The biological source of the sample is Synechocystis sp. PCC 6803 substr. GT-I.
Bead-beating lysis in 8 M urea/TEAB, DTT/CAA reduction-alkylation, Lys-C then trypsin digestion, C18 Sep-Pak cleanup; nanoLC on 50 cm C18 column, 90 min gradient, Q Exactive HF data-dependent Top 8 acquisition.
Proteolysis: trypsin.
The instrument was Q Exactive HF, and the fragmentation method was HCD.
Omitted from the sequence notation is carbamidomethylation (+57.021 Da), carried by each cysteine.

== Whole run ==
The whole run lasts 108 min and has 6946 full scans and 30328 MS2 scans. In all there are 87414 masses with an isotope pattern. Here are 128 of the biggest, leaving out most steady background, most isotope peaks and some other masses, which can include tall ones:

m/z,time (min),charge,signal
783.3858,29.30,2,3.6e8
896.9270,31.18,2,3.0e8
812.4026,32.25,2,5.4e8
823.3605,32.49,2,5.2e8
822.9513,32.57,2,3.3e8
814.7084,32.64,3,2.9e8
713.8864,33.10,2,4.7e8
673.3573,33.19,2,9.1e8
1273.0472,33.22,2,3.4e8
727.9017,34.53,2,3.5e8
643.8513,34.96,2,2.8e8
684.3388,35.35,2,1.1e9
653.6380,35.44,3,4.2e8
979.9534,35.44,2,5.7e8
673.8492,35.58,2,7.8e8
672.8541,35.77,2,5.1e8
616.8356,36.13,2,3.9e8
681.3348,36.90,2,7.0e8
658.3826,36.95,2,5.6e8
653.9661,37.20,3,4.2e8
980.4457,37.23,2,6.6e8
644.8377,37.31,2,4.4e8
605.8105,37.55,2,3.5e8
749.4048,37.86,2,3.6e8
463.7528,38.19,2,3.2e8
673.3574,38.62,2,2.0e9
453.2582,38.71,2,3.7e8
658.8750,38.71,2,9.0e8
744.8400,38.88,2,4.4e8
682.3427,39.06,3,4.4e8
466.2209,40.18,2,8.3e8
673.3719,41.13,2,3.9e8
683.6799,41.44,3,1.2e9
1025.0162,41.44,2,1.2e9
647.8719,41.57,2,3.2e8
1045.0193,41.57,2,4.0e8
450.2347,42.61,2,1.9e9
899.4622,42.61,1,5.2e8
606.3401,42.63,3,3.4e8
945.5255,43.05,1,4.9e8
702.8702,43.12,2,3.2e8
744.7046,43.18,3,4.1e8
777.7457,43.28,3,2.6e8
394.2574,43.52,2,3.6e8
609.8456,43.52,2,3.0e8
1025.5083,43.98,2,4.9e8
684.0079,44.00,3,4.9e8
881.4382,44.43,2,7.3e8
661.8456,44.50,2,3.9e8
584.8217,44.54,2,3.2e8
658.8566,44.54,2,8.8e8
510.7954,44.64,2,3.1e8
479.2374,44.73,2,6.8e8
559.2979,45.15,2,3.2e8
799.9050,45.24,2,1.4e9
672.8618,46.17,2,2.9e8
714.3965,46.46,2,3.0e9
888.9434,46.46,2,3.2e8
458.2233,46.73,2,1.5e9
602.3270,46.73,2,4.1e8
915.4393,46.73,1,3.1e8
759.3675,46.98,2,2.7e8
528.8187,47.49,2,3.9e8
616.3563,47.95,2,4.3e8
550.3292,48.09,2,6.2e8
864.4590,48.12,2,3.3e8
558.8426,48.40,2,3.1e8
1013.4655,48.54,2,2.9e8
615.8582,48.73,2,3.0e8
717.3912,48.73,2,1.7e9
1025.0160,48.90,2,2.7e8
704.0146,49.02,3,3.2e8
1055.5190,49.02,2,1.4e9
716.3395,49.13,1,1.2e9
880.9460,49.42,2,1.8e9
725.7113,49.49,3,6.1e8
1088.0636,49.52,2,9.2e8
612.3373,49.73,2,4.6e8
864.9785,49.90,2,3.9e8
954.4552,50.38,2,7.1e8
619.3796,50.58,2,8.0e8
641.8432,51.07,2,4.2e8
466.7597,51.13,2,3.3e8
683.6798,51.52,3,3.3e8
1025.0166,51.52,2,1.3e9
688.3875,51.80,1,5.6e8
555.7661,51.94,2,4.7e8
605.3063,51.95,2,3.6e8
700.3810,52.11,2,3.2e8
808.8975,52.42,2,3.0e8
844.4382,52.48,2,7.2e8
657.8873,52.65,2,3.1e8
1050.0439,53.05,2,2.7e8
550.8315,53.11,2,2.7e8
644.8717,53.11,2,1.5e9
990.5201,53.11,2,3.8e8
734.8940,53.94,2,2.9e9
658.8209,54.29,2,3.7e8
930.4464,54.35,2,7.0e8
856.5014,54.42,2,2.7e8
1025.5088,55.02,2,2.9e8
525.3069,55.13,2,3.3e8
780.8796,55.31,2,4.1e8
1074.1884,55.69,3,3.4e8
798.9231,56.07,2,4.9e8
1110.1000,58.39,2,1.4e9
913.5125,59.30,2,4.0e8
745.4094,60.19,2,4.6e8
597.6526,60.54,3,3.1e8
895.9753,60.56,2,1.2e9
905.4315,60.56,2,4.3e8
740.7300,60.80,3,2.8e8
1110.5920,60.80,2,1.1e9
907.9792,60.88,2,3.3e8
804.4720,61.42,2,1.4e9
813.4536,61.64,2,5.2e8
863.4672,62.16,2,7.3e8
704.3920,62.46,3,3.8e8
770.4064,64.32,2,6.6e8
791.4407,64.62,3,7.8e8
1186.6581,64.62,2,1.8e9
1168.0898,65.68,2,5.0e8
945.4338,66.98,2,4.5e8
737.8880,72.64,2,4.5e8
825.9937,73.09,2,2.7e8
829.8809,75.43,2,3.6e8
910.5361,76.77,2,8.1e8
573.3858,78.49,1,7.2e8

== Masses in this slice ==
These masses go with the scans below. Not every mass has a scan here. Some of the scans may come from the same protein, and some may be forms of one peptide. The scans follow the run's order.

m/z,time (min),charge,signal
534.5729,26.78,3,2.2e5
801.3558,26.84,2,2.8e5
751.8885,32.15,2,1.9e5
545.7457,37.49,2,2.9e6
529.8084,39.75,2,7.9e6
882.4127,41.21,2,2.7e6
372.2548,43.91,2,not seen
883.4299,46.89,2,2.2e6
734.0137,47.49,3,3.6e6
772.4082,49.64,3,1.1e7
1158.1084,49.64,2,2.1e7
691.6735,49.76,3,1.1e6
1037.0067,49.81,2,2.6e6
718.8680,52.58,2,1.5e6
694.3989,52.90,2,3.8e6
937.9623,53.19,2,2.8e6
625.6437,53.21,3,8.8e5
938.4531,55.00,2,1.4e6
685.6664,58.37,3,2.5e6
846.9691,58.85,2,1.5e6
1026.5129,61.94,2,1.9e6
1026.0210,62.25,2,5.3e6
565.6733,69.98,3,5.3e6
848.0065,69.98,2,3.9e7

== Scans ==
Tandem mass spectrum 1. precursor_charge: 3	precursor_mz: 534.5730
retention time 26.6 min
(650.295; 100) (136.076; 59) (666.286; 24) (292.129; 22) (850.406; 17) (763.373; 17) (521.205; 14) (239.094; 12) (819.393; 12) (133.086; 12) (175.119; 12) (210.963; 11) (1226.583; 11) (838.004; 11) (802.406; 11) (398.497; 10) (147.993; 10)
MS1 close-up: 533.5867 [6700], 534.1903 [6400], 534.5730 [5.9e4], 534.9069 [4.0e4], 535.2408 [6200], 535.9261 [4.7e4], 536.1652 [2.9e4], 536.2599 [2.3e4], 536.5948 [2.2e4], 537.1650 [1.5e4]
Fragment assignments:
175.119 y1
650.295 y5
763.373 y6
850.406 y7
292.129 b2
136.076 immonium Y
Peptide call: YQGQM(ox)QSLSEQMR [90%]
Protein: Sll0858 protein (sll0858, P73742)

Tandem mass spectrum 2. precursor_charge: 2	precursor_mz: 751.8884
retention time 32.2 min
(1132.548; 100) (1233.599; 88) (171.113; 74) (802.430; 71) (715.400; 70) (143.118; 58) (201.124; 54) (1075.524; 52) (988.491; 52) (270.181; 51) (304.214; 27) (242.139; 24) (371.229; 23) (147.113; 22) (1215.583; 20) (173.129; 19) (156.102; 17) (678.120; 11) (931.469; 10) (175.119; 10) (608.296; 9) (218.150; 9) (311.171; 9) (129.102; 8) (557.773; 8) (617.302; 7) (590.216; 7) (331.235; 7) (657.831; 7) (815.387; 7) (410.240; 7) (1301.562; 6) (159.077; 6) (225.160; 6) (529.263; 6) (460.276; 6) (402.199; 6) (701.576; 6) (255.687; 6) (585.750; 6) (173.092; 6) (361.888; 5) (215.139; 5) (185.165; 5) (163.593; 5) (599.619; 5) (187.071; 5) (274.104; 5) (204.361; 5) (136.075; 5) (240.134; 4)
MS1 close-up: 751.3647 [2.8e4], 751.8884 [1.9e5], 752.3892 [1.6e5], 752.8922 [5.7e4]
Fragment assignments:
147.113 y1
218.150 y2
331.235 y3
460.276 y4
715.400 y7
802.430 y8
931.469 y9
988.491 y10
1075.524 y11
1132.548 y12
1233.599 y13
617.302 y13++
171.113 b2
270.181 b3
371.229 b4
129.102 y1-H2O
201.124 y2-NH3
529.263 y11-H2O++
557.773 y12-H2O++
1215.583 y13-H2O
608.296 y13-H2O++
657.831 y14-H2O++
410.240 b5-H2O
143.118 a2
159.077 int TG
187.071 int GE
274.104 int SGE
Peptide call: GIVTGSGESPSAELAK [99%]
Protein: Heat shock protein (htpG, P74702)

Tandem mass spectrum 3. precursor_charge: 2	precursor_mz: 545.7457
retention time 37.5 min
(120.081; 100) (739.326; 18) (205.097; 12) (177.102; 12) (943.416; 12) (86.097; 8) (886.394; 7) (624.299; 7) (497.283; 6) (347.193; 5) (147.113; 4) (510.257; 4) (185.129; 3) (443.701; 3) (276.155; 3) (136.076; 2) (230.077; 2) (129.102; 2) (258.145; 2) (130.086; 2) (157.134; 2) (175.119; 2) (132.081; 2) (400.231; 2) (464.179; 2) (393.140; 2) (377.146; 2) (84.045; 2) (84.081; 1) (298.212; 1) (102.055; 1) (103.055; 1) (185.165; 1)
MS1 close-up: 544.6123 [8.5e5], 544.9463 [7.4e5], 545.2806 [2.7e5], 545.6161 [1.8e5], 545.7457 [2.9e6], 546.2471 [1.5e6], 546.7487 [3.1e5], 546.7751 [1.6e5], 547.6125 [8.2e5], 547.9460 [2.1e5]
Fragment assignments:
147.113 y1
276.155 y2
347.193 y3
510.257 y4
624.299 y5
739.326 y6
886.394 y7
443.701 y7++
943.416 y8
205.097 b2
129.102 y1-H2O
130.086 y1-NH3
258.145 y2-H2O
177.102 a2
230.077 int N(deam)N
377.146 int FN(deam)N
393.140 int N(deam)NY
464.179 int N(deam)NYA
84.045 immonium E-H2O
84.081 immonium K-NH3
102.055 immonium E
120.081 immonium F
136.076 immonium Y
Peptide call: FGFN(deam)NYAEK [98%]
Protein: High light-inducible protein HliD (hliD, P72932)

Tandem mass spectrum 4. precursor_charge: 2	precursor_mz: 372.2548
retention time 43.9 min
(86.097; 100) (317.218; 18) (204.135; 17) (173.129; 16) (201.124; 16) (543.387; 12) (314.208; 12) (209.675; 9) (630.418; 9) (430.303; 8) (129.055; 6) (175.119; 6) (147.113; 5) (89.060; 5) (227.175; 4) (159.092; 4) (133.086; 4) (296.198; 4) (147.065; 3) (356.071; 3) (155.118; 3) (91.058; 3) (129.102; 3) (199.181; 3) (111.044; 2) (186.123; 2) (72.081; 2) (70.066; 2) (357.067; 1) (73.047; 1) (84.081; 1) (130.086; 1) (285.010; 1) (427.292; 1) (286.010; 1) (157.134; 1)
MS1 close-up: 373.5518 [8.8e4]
Fragment assignments:
147.113 y1
204.135 y2
317.218 y3
430.303 y4
543.387 y5
630.418 y6
201.124 b2
314.208 b3
427.292 b4
129.102 y1-H2O
130.086 y1-NH3
186.123 y2-H2O
296.198 b3-H2O
173.129 a2
199.181 int LL-CO
227.175 int LL
84.081 immonium K-NH3
86.097 immonium L/I
Peptide call: LSLLLGK [99%]
Protein: S-methyl-5'-thioadenosine phosphorylase (mtnP, P0DJF8)

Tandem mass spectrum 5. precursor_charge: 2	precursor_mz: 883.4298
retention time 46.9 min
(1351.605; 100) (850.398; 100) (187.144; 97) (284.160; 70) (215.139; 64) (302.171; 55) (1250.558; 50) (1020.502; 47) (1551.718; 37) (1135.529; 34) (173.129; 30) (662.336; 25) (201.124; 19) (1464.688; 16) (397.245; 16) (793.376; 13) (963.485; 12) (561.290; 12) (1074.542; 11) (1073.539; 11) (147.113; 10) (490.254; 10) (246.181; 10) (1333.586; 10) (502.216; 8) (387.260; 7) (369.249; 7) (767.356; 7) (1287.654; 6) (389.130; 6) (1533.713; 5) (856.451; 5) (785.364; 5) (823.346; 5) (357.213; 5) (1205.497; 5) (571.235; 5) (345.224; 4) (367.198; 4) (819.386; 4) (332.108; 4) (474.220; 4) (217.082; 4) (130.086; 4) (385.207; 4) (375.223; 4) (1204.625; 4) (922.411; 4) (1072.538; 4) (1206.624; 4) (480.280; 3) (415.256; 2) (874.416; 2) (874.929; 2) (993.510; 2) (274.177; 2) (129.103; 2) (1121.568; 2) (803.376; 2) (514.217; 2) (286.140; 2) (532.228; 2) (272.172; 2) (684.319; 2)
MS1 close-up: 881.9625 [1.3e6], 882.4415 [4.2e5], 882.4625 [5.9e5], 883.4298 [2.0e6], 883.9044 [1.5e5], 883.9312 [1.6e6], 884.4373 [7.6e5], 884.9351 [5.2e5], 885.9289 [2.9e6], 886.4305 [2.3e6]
Fragment assignments:
147.113 y1
246.181 y2
375.223 y3
490.254 y4
561.290 y5
662.336 y6
793.376 y7
850.398 y8
963.485 y9
1020.502 y10
1135.529 y11
1250.558 y12
1351.605 y13
1464.688 y14
1551.718 y15
215.139 b2
302.171 b3
415.256 b4
803.376 b8
129.103 y1-H2O
130.086 y1-NH3
357.213 y3-H2O
1333.586 y13-H2O
1533.713 y15-H2O
767.356 y15-H2O++
284.160 b3-H2O
397.245 b4-H2O
785.364 b8-H2O
187.144 a2
274.177 a3
387.260 a4
173.129 int LS-CO
201.124 int LS
217.082 int TD
286.140 int N(deam)GI
332.108 int TDN(deam)
389.130 int TDN(deam)G
Peptide call: TLSITDN(deam)GIGMTADEVK [99%]
Protein: Heat shock protein (htpG, P74702)

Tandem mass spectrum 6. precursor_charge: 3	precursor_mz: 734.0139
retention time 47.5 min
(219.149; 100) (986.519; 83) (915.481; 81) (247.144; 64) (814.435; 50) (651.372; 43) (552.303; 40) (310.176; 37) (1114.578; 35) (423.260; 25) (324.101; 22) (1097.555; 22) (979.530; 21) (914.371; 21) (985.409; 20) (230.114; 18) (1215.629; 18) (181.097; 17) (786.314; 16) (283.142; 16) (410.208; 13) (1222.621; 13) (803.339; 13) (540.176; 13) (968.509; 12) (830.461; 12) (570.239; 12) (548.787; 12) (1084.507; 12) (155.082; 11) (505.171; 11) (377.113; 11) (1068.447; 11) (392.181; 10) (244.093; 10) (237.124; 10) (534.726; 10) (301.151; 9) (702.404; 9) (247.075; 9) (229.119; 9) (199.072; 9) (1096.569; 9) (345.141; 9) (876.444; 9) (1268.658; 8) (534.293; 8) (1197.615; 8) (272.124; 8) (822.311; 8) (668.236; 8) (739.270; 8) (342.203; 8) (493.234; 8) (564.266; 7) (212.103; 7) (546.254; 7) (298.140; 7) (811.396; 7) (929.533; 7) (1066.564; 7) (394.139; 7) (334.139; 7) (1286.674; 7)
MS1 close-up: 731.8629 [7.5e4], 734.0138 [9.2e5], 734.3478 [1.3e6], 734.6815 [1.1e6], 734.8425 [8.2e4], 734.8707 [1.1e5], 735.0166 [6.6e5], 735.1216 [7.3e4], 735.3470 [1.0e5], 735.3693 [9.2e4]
Fragment assignments:
310.176 y2
423.260 y3
552.303 y4
651.372 y5
814.435 y6
915.481 y7
986.519 y8
1114.578 y9
1215.629 y10
1286.674 y11
247.144 b2
410.208 b3
570.239 b4
786.314 b6
914.371 b7
985.409 b8
534.293 y4-H2O
968.509 y8-H2O
1096.569 y9-H2O
1097.555 y9-NH3
548.787 y9-H2O++
1197.615 y10-H2O
1268.658 y11-H2O
1068.447 b9-H2O
219.149 a2
212.103 int TQ-H2O
229.119 int VE
230.114 int TQ
244.093 int DQ
283.142 int QAT-H2O
301.151 int QAT
324.101 int YC
342.203 int VEL
345.141 int TDQ
377.113 int CTD
392.181 int YVE
505.171 int CTDQ
540.176 int YCTD
Peptide call: VFYCTDQATQATYVELYK [99%]
Protein: Heat shock protein (htpG, P74702)

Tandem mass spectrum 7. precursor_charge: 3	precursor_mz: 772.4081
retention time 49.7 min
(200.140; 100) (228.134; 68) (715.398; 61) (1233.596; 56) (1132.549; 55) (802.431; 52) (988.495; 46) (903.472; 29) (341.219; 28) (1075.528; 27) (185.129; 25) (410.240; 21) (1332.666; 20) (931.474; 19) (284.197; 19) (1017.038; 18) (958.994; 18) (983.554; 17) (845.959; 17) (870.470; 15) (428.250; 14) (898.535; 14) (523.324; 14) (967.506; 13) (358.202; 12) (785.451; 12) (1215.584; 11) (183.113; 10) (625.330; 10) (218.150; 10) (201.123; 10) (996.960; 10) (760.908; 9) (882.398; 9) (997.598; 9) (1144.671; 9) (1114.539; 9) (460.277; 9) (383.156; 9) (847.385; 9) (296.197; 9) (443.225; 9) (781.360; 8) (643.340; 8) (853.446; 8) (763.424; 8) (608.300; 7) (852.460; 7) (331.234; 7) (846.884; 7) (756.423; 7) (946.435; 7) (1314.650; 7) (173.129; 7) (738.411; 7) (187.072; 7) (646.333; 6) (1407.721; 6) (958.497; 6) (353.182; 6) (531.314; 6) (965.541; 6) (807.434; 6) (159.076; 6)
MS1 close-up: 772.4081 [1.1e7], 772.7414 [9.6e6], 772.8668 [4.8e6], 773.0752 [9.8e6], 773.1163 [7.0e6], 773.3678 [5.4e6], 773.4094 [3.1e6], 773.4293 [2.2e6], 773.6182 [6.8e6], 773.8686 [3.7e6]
Compared with scan 2, the neutral mass is about 812.44 Da heavier. The peaks in common include that scan's y4, y7, y8, y9, y10, y11, y12 and y13. Shifted by that mass: scan 2's b2 to 983.554 (b10 here).
Fragment assignments:
218.150 y2
331.234 y3
460.277 y4
531.314 y5
715.398 y7
358.202 y7++
802.431 y8
931.474 y9
988.495 y10
1075.528 y11
1132.549 y12
1233.596 y13
1332.666 y14
228.134 b2
341.219 b3
428.250 b4
756.423 b7
870.470 b9
983.554 b10
201.123 y2-NH3
1114.539 y12-H2O
1215.584 y13-H2O
608.300 y13-H2O++
1314.650 y14-H2O
410.240 b4-H2O
523.324 b5-H2O
738.411 b7-H2O
852.460 b9-H2O
853.446 b9-NH3
965.541 b10-H2O
200.140 a2
159.076 int TG
185.129 int LA
187.072 int GE
Peptide call: NILSLSQGGIVTGSGESPSAELAK [99%]
Protein: Heat shock protein (htpG, P74702)

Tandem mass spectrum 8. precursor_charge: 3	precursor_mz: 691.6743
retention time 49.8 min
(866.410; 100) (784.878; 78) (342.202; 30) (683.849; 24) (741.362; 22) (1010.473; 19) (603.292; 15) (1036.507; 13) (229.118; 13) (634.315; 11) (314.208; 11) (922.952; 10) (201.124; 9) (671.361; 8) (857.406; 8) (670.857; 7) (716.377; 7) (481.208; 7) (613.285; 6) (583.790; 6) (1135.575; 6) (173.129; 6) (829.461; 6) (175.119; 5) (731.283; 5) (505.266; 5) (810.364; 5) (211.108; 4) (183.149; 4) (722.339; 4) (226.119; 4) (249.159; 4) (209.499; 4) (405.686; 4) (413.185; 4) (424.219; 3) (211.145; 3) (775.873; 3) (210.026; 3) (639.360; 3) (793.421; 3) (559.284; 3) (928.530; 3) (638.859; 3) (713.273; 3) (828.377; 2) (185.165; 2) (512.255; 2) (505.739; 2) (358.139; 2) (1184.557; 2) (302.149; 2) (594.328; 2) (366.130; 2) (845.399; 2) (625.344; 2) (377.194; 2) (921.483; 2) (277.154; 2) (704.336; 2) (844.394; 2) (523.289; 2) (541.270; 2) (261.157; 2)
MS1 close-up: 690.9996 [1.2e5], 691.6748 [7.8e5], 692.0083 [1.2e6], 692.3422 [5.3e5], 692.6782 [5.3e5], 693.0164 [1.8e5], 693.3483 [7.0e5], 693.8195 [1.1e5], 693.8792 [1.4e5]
Fragment assignments:
175.119 y1
377.194 y3
603.292 y5
302.149 y5++
716.377 y6
829.461 y7
928.530 y8
670.857 y12++
731.283 b7
638.859 y12-CH4SO++
713.273 b7-H2O
639.360 y12-CH4SO++ isotope
671.361 y12++ isotope
Peptide call: SDDPQSTPPAM(ox)VLLPEAMR via the M+2 peak [85%]
Protein: Heat shock protein (htpG, P74702)

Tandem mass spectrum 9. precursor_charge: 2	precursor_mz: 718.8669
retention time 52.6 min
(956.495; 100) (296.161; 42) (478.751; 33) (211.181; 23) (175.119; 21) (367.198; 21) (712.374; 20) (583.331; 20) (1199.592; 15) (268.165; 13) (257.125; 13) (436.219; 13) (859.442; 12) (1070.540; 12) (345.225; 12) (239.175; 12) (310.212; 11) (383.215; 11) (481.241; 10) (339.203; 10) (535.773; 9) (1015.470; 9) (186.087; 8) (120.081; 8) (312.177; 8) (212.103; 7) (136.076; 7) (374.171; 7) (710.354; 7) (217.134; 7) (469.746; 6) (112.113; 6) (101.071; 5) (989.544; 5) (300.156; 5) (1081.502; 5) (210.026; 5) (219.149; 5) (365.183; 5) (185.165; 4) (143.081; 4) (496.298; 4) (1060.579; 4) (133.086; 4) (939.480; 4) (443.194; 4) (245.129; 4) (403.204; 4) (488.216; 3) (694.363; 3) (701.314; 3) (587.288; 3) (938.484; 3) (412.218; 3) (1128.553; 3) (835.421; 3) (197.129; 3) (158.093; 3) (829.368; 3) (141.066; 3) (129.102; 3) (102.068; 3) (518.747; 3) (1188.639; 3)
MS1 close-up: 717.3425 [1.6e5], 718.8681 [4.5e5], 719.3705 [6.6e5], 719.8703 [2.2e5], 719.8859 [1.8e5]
Fragment assignments:
175.119 y1
312.177 y2
383.215 y3
496.298 y4
583.331 y5
712.374 y6
859.442 y7
956.495 y8
478.751 y8++
1070.540 y9
535.773 y9++
296.161 b3
367.198 b4
481.241 b5
158.093 y1-NH3
694.363 y6-H2O
938.484 y8-H2O
469.746 y8-H2O++
197.129 a2
268.165 a3
339.203 a4
710.354 prec-NH3++
143.081 int AA
186.087 int AN
212.103 int NP
217.134 int PF-CO
245.129 int PF
257.125 int AAN
374.171 int PFE
488.216 int NPFE
101.071 immonium Q
120.081 immonium F
939.480 y8-H2O isotope
Peptide call: (pyro)-QLAANPFESIAHR [99%]
Protein: S-methyl-5'-thioadenosine phosphorylase (mtnP, P0DJF8)

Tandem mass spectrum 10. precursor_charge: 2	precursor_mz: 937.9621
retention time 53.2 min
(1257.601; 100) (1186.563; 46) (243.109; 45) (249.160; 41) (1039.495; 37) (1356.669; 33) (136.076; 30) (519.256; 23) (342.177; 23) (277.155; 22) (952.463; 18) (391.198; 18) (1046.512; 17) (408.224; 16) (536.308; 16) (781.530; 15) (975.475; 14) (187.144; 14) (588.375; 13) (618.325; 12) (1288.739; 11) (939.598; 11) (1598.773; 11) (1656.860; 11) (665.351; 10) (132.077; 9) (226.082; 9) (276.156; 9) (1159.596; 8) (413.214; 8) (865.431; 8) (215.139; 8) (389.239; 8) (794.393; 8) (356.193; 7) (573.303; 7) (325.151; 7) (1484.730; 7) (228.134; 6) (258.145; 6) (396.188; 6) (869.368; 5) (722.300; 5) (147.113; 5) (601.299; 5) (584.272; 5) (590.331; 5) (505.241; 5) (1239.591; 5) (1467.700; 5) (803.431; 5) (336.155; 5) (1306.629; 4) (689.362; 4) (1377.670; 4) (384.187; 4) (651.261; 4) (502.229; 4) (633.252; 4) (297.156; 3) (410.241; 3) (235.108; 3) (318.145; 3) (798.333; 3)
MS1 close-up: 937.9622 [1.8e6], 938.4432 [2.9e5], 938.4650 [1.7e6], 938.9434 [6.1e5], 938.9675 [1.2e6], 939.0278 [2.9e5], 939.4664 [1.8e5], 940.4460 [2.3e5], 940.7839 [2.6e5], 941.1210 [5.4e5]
Fragment assignments:
147.113 y1
276.156 y2
389.239 y3
536.308 y4
665.351 y5
794.393 y6
865.431 y7
952.463 y8
1039.495 y9
1186.563 y10
1257.601 y11
1356.669 y12
1484.730 y13
1598.773 y14
277.155 b2
391.198 b3
519.256 b4
618.325 b5
689.362 b6
258.145 y2-H2O
1239.591 y11-H2O
1467.700 y13-NH3
502.229 b4-NH3
601.299 b5-NH3
249.160 a2
590.331 a5
228.134 int IN
243.109 int NQ
342.177 int NQV
356.193 int INQ
413.214 int NQVA
136.076 immonium Y
Peptide call: YINQVAFSSAEEFIEK [99%]
Protein: Heat shock protein (htpG, P74702)
Likely also present: YATYAM(ox)LAGDASILDER (2+, m/z 938.44): b2 235.108, b3 336.155, y7 803.431, y9 975.475, y10 1046.512, y11 1159.596, y12 1306.629, y13 1377.670

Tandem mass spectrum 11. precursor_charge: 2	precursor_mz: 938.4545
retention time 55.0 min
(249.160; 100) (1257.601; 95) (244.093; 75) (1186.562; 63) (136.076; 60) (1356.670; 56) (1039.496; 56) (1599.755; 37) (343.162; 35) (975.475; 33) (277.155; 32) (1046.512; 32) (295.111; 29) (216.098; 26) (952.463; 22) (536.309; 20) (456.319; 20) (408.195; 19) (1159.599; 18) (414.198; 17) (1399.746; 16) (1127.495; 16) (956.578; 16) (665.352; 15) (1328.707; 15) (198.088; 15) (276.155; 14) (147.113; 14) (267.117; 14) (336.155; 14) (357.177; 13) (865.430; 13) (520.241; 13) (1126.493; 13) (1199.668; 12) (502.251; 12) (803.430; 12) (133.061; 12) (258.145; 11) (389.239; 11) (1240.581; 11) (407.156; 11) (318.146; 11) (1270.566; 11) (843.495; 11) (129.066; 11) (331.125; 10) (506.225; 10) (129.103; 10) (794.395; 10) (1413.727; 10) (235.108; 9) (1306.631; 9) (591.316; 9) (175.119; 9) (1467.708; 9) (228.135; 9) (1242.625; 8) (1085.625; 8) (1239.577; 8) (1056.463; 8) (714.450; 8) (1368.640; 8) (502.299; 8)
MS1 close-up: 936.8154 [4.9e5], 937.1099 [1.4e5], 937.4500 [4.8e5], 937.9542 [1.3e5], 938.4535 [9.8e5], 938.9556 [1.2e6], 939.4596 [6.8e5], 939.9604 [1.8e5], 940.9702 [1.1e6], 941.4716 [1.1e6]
Against scan 10, this peptide measures about 0.98 Da heavier. The peaks in common include that scan's y5, y6, y7, y8, y9, y10, y11 and y12. Shifted by that mass: scan 10's b4 to 520.241, y14 to 1599.755.
Fragment assignments:
147.113 y1
276.155 y2
389.239 y3
536.309 y4
665.352 y5
794.395 y6
865.430 y7
952.463 y8
1039.496 y9
1186.562 y10
1257.601 y11
1356.670 y12
1599.755 y14
277.155 b2
520.241 b4
129.103 y1-H2O
258.145 y2-H2O
1240.581 y11-NH3
1467.708 y13-NH3
249.160 a2
216.098 int N(deam)Q-CO
228.135 int QV
235.108 int FS
244.093 int N(deam)Q
343.162 int N(deam)QV
357.177 int IN(deam)Q
414.198 int N(deam)QVA
136.076 immonium Y
Peptide call: YIN(deam)QVAFSSAEEFIEK [90%] or YINQ(deam)VAFSSAEEFIEK [5%]
Positional isomers that this scan does not fully resolve.
Protein: Heat shock protein (htpG, P74702)

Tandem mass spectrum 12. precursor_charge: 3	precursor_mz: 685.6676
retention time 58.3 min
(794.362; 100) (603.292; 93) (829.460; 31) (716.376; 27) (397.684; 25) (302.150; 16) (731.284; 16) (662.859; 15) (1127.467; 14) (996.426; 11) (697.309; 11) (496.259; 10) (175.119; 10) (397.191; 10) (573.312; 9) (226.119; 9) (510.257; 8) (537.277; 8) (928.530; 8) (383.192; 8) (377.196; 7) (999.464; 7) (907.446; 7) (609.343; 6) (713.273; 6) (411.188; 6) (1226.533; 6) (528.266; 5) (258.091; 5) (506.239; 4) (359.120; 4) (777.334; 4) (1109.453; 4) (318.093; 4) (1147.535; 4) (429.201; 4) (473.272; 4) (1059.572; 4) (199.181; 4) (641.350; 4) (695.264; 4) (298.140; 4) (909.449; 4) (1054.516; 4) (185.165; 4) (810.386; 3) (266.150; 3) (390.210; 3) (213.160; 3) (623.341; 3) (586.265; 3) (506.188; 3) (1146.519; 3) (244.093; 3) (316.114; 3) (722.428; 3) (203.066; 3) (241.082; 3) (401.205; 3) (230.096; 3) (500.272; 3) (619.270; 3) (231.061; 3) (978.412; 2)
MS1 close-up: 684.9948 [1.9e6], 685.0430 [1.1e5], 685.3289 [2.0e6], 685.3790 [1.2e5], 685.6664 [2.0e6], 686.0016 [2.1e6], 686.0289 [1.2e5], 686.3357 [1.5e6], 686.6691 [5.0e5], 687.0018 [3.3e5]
Fragment assignments:
175.119 y1
377.196 y3
506.239 y4
603.292 y5
302.150 y5++
716.376 y6
829.460 y7
928.530 y8
1059.572 y9
662.859 y12++
203.066 b2
318.093 b3
731.284 b7
996.426 b10
1127.467 b11
1226.533 b12
586.265 y5-NH3
713.273 b7-H2O
978.412 b10-H2O
1109.453 b11-H2O
185.165 int VL-CO
213.160 int VL
226.119 int PQ
231.061 int DD
266.150 int PPA
298.140 int PEA
383.192 int STPP
397.191 int PPAM
496.259 int PPAMV
609.343 int PPAMVL
Peptide call: SDDPQSTPPAMVLLPEAMR [99%]
Protein: Heat shock protein (htpG, P74702)

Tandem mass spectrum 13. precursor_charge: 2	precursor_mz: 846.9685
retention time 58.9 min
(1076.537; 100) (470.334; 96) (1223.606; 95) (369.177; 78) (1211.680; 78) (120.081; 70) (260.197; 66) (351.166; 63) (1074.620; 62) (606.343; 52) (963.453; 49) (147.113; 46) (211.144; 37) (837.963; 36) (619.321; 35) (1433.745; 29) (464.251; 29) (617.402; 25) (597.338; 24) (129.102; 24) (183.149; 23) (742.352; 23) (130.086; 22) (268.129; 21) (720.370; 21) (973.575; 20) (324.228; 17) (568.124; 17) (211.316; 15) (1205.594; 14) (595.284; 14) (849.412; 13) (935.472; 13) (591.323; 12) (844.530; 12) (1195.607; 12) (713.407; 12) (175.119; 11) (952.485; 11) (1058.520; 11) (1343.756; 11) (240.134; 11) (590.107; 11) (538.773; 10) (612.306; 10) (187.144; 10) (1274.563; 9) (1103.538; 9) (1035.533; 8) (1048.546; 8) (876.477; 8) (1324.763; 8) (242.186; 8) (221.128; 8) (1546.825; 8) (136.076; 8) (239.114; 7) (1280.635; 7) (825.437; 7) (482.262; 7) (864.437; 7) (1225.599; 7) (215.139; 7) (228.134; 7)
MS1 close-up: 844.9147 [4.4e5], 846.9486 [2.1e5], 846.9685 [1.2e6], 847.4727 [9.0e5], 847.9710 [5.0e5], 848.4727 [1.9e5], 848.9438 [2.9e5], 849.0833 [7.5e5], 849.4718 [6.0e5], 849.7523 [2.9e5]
Fragment assignments:
147.113 y1
260.197 y2
470.334 y4
617.402 y5
844.530 y7
973.575 y8
1074.620 y9
1211.680 y10
606.343 y10++
1324.763 y11
713.407 y12++
268.129 b3
369.177 b4
482.262 b5
619.321 b6
720.370 b7
849.412 b8
963.453 b9
1076.537 b10
538.773 b10++
1223.606 b11
612.306 b11++
1433.745 b13
1546.825 b14
129.102 y1-H2O
130.086 y1-NH3
242.186 y2-H2O
597.338 y10-H2O++
351.166 b4-H2O
464.251 b5-H2O
1058.520 b10-H2O
1205.594 b11-H2O
240.134 a3
591.323 a6
1048.546 a10
1195.607 a11
837.963 prec-H2O++
183.149 int PI-CO
187.144 int IT-CO
211.144 int PI
215.139 int IT
228.134 int NI
239.114 int HT
324.228 int PII
120.081 immonium F
Peptide call: GN(-nh3)ITIHTENIFPIIK [70%]
Protein: Heat shock protein (htpG, P74702), if the peptide is right

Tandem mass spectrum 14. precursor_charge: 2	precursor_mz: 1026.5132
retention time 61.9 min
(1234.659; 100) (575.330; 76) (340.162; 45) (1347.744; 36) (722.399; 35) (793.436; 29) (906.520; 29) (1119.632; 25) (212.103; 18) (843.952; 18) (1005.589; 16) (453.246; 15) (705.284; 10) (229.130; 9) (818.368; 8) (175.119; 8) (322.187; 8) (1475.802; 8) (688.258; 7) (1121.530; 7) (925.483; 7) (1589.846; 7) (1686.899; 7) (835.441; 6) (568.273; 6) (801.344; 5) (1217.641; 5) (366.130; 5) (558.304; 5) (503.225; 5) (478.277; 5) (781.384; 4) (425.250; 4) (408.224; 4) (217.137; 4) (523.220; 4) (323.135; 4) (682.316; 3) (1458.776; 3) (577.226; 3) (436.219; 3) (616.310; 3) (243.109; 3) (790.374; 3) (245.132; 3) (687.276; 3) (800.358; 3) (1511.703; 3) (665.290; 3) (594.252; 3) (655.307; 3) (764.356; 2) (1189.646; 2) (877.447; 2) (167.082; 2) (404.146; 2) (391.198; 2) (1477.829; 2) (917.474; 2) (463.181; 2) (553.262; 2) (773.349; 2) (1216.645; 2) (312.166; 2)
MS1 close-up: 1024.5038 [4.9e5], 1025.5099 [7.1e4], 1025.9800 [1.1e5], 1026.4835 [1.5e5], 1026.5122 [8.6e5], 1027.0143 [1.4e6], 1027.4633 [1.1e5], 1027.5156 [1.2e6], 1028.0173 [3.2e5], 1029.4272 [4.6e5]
Fragment assignments:
175.119 y1
322.187 y2
478.277 y4
575.330 y5
722.399 y6
793.436 y7
906.520 y8
1005.589 y9
1119.632 y10
1234.659 y11
1347.744 y12
1475.802 y13
1589.846 y14
1686.899 y15
843.952 y15++
925.483 y16++
366.130 b3
463.181 b4
577.226 b5
705.284 b6
818.368 b7
558.304 y5-NH3
1217.641 y11-NH3
1458.776 y13-NH3
835.441 y15-NH3++
687.276 b6-H2O
688.258 b6-NH3
800.358 b7-H2O
801.344 b7-NH3
790.374 a7
212.103 int PN
243.109 int NQ
340.162 int PNQ
453.246 int PNQI
503.225 int YPNQ
568.273 int PNQIN(deam)
682.316 int PNQIN(deam)N
Peptide call: SDYPNQIN(deam)NVLAFPGVFR [98%]
Protein: Malic enzyme (me, P72661)

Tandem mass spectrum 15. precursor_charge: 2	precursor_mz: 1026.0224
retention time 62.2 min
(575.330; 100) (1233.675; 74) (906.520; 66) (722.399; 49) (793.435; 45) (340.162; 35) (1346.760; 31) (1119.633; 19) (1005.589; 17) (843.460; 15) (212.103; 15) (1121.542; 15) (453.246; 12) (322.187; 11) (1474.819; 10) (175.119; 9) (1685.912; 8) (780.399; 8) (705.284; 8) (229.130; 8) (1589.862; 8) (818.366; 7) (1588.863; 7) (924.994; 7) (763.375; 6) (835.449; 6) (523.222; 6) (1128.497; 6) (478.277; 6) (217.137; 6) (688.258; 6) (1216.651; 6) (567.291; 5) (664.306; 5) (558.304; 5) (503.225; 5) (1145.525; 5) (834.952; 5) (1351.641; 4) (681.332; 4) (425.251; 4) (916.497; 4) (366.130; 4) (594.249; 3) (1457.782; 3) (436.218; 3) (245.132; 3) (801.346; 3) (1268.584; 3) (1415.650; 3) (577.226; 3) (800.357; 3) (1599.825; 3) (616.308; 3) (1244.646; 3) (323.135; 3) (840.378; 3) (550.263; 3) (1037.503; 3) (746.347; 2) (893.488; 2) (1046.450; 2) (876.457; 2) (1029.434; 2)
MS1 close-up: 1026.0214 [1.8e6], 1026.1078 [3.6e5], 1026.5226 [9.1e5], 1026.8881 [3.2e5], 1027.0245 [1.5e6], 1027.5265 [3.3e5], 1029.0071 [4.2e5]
Relative to scan 14, this peptide measures about 0.98 Da lighter. Recurring here: scan 14's y2, y4, y5, y6, y7, y8, y9 and y10. Moved by the same mass: scan 14's y11 to 1233.675, y12 to 1346.760, y13 to 1474.819, y14 to 1588.863, y15 to 1685.912.
Fragment assignments:
175.119 y1
322.187 y2
478.277 y4
575.330 y5
722.399 y6
793.435 y7
906.520 y8
1005.589 y9
1119.633 y10
1233.675 y11
1346.760 y12
1474.819 y13
1588.863 y14
1685.912 y15
843.460 y15++
924.994 y16++
366.130 b3
577.226 b5
705.284 b6
818.366 b7
1046.450 b9
1145.525 b10
558.304 y5-NH3
1216.651 y11-NH3
1457.782 y13-NH3
834.952 y15-NH3++
688.258 b6-NH3
800.357 b7-H2O
801.346 b7-NH3
1029.434 b9-NH3
1128.497 b10-NH3
212.103 int PN
340.162 int PNQ
453.246 int PNQI
503.225 int YPNQ
567.291 int PNQIN
681.332 int PNQINN
835.449 y15-NH3++ isotope
1589.862 y14 isotope
Peptide call: SDYPNQINNVLAFPGVFR [99%]
Protein: Malic enzyme (me, P72661)

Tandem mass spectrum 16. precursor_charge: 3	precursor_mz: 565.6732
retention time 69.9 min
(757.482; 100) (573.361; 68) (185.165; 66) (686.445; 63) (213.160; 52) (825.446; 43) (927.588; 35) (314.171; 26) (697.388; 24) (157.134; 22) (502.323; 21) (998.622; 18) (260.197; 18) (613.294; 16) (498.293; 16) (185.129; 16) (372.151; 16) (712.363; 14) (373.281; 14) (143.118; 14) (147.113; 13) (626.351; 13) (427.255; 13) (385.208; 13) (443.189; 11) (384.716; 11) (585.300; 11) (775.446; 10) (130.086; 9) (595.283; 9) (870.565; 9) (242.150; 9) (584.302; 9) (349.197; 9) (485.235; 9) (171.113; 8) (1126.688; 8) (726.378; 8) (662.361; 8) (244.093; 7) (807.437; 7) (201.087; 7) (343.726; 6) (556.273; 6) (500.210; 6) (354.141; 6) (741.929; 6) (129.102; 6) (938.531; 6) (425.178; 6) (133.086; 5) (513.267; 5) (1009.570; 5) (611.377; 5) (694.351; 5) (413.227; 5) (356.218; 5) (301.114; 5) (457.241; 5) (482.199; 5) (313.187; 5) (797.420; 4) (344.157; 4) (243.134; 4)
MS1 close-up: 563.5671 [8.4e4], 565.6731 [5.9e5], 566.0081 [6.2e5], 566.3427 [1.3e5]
Fragment assignments:
147.113 y1
260.197 y2
373.281 y3
502.323 y4
573.361 y5
686.445 y6
343.726 y6++
757.482 y7
870.565 y8
927.588 y9
998.622 y10
1126.688 y12
741.929 y16++
213.160 b2
498.293 b5
626.351 b7
697.388 b8
825.446 b10
938.531 b11
1009.570 b12
129.102 y1-H2O
130.086 y1-NH3
807.437 b10-H2O
185.165 a2
143.118 int GL-CO
157.134 int LA-CO
171.113 int GL
185.129 int LA
201.087 int AE
242.150 int AGL
243.134 int EL
244.093 int N(deam)GA
301.114 int N(deam)GAG
313.187 int AAGL
314.171 int IAE
356.218 int ELL
385.208 int VIN(deam)G
427.255 int IAEL
Peptide call: IVIN(deam)GAGAAGLAIAELLK [95%]
Protein: Malic enzyme (me, P72661)

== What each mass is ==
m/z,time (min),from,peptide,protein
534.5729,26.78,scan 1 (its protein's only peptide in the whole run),YQGQM(ox)QSLSEQMR,Sll0858 protein (P73742) (rests on one peptide)
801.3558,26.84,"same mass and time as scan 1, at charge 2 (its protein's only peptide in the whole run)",YQGQM(ox)QSLSEQMR,Sll0858 protein (P73742) (rests on one peptide)
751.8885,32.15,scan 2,GIVTGSGESPSAELAK,htpG
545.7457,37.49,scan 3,FGFN(deam)NYAEK,hliD
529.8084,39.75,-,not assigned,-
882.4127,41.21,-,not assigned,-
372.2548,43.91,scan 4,LSLLLGK,mtnP
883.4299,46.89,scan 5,TLSITDN(deam)GIGMTADEVK,htpG
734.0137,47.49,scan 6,VFYCTDQATQATYVELYK,htpG
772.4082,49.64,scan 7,NILSLSQGGIVTGSGESPSAELAK,htpG
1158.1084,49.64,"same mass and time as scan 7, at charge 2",NILSLSQGGIVTGSGESPSAELAK,htpG
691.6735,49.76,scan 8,SDDPQSTPPAM(ox)VLLPEAMR via the M+2 peak,htpG
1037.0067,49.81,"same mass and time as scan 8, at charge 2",SDDPQSTPPAM(ox)VLLPEAMR via the M+2 peak,htpG
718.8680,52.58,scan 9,(pyro)-QLAANPFESIAHR,mtnP
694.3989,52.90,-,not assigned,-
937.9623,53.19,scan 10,YINQVAFSSAEEFIEK,htpG
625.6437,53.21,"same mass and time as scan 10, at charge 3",YINQVAFSSAEEFIEK,htpG
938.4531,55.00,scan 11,YIN(deam)QVAFSSAEEFIEK (site uncertain),htpG
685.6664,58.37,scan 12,SDDPQSTPPAMVLLPEAMR,htpG
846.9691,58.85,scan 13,GN(-nh3)ITIHTENIFPIIK (uncertain),"htpG, if the peptide is right"
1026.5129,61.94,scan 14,SDYPNQIN(deam)NVLAFPGVFR,Malic enzyme (P72661)
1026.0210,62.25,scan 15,SDYPNQINNVLAFPGVFR,Malic enzyme (P72661)
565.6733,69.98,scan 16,IVIN(deam)GAGAAGLAIAELLK,Malic enzyme (P72661)
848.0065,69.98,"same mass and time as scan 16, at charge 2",IVIN(deam)GAGAAGLAIAELLK,Malic enzyme (P72661)

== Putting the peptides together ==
- Scans 2, 5, 6, 7, 8, 10, 11 and 12: 6 peptides of Heat shock protein (htpG, P74702). These scans cover residues 74-90, 92-107, 442-459, 545-563 and 596-619 of its 658 residues. Scan 13 may belong here too.
- Scans 4 and 9: 2 peptides of S-methyl-5'-thioadenosine phosphorylase (mtnP, P0DJF8). These scans cover residues 281-293 and 314-320 of its 326 residues.
- Scans 14, 15 and 16: 2 peptides of Malic enzyme (me, P72661). These scans cover residues 266-283 and 381-398 of its 463 residues.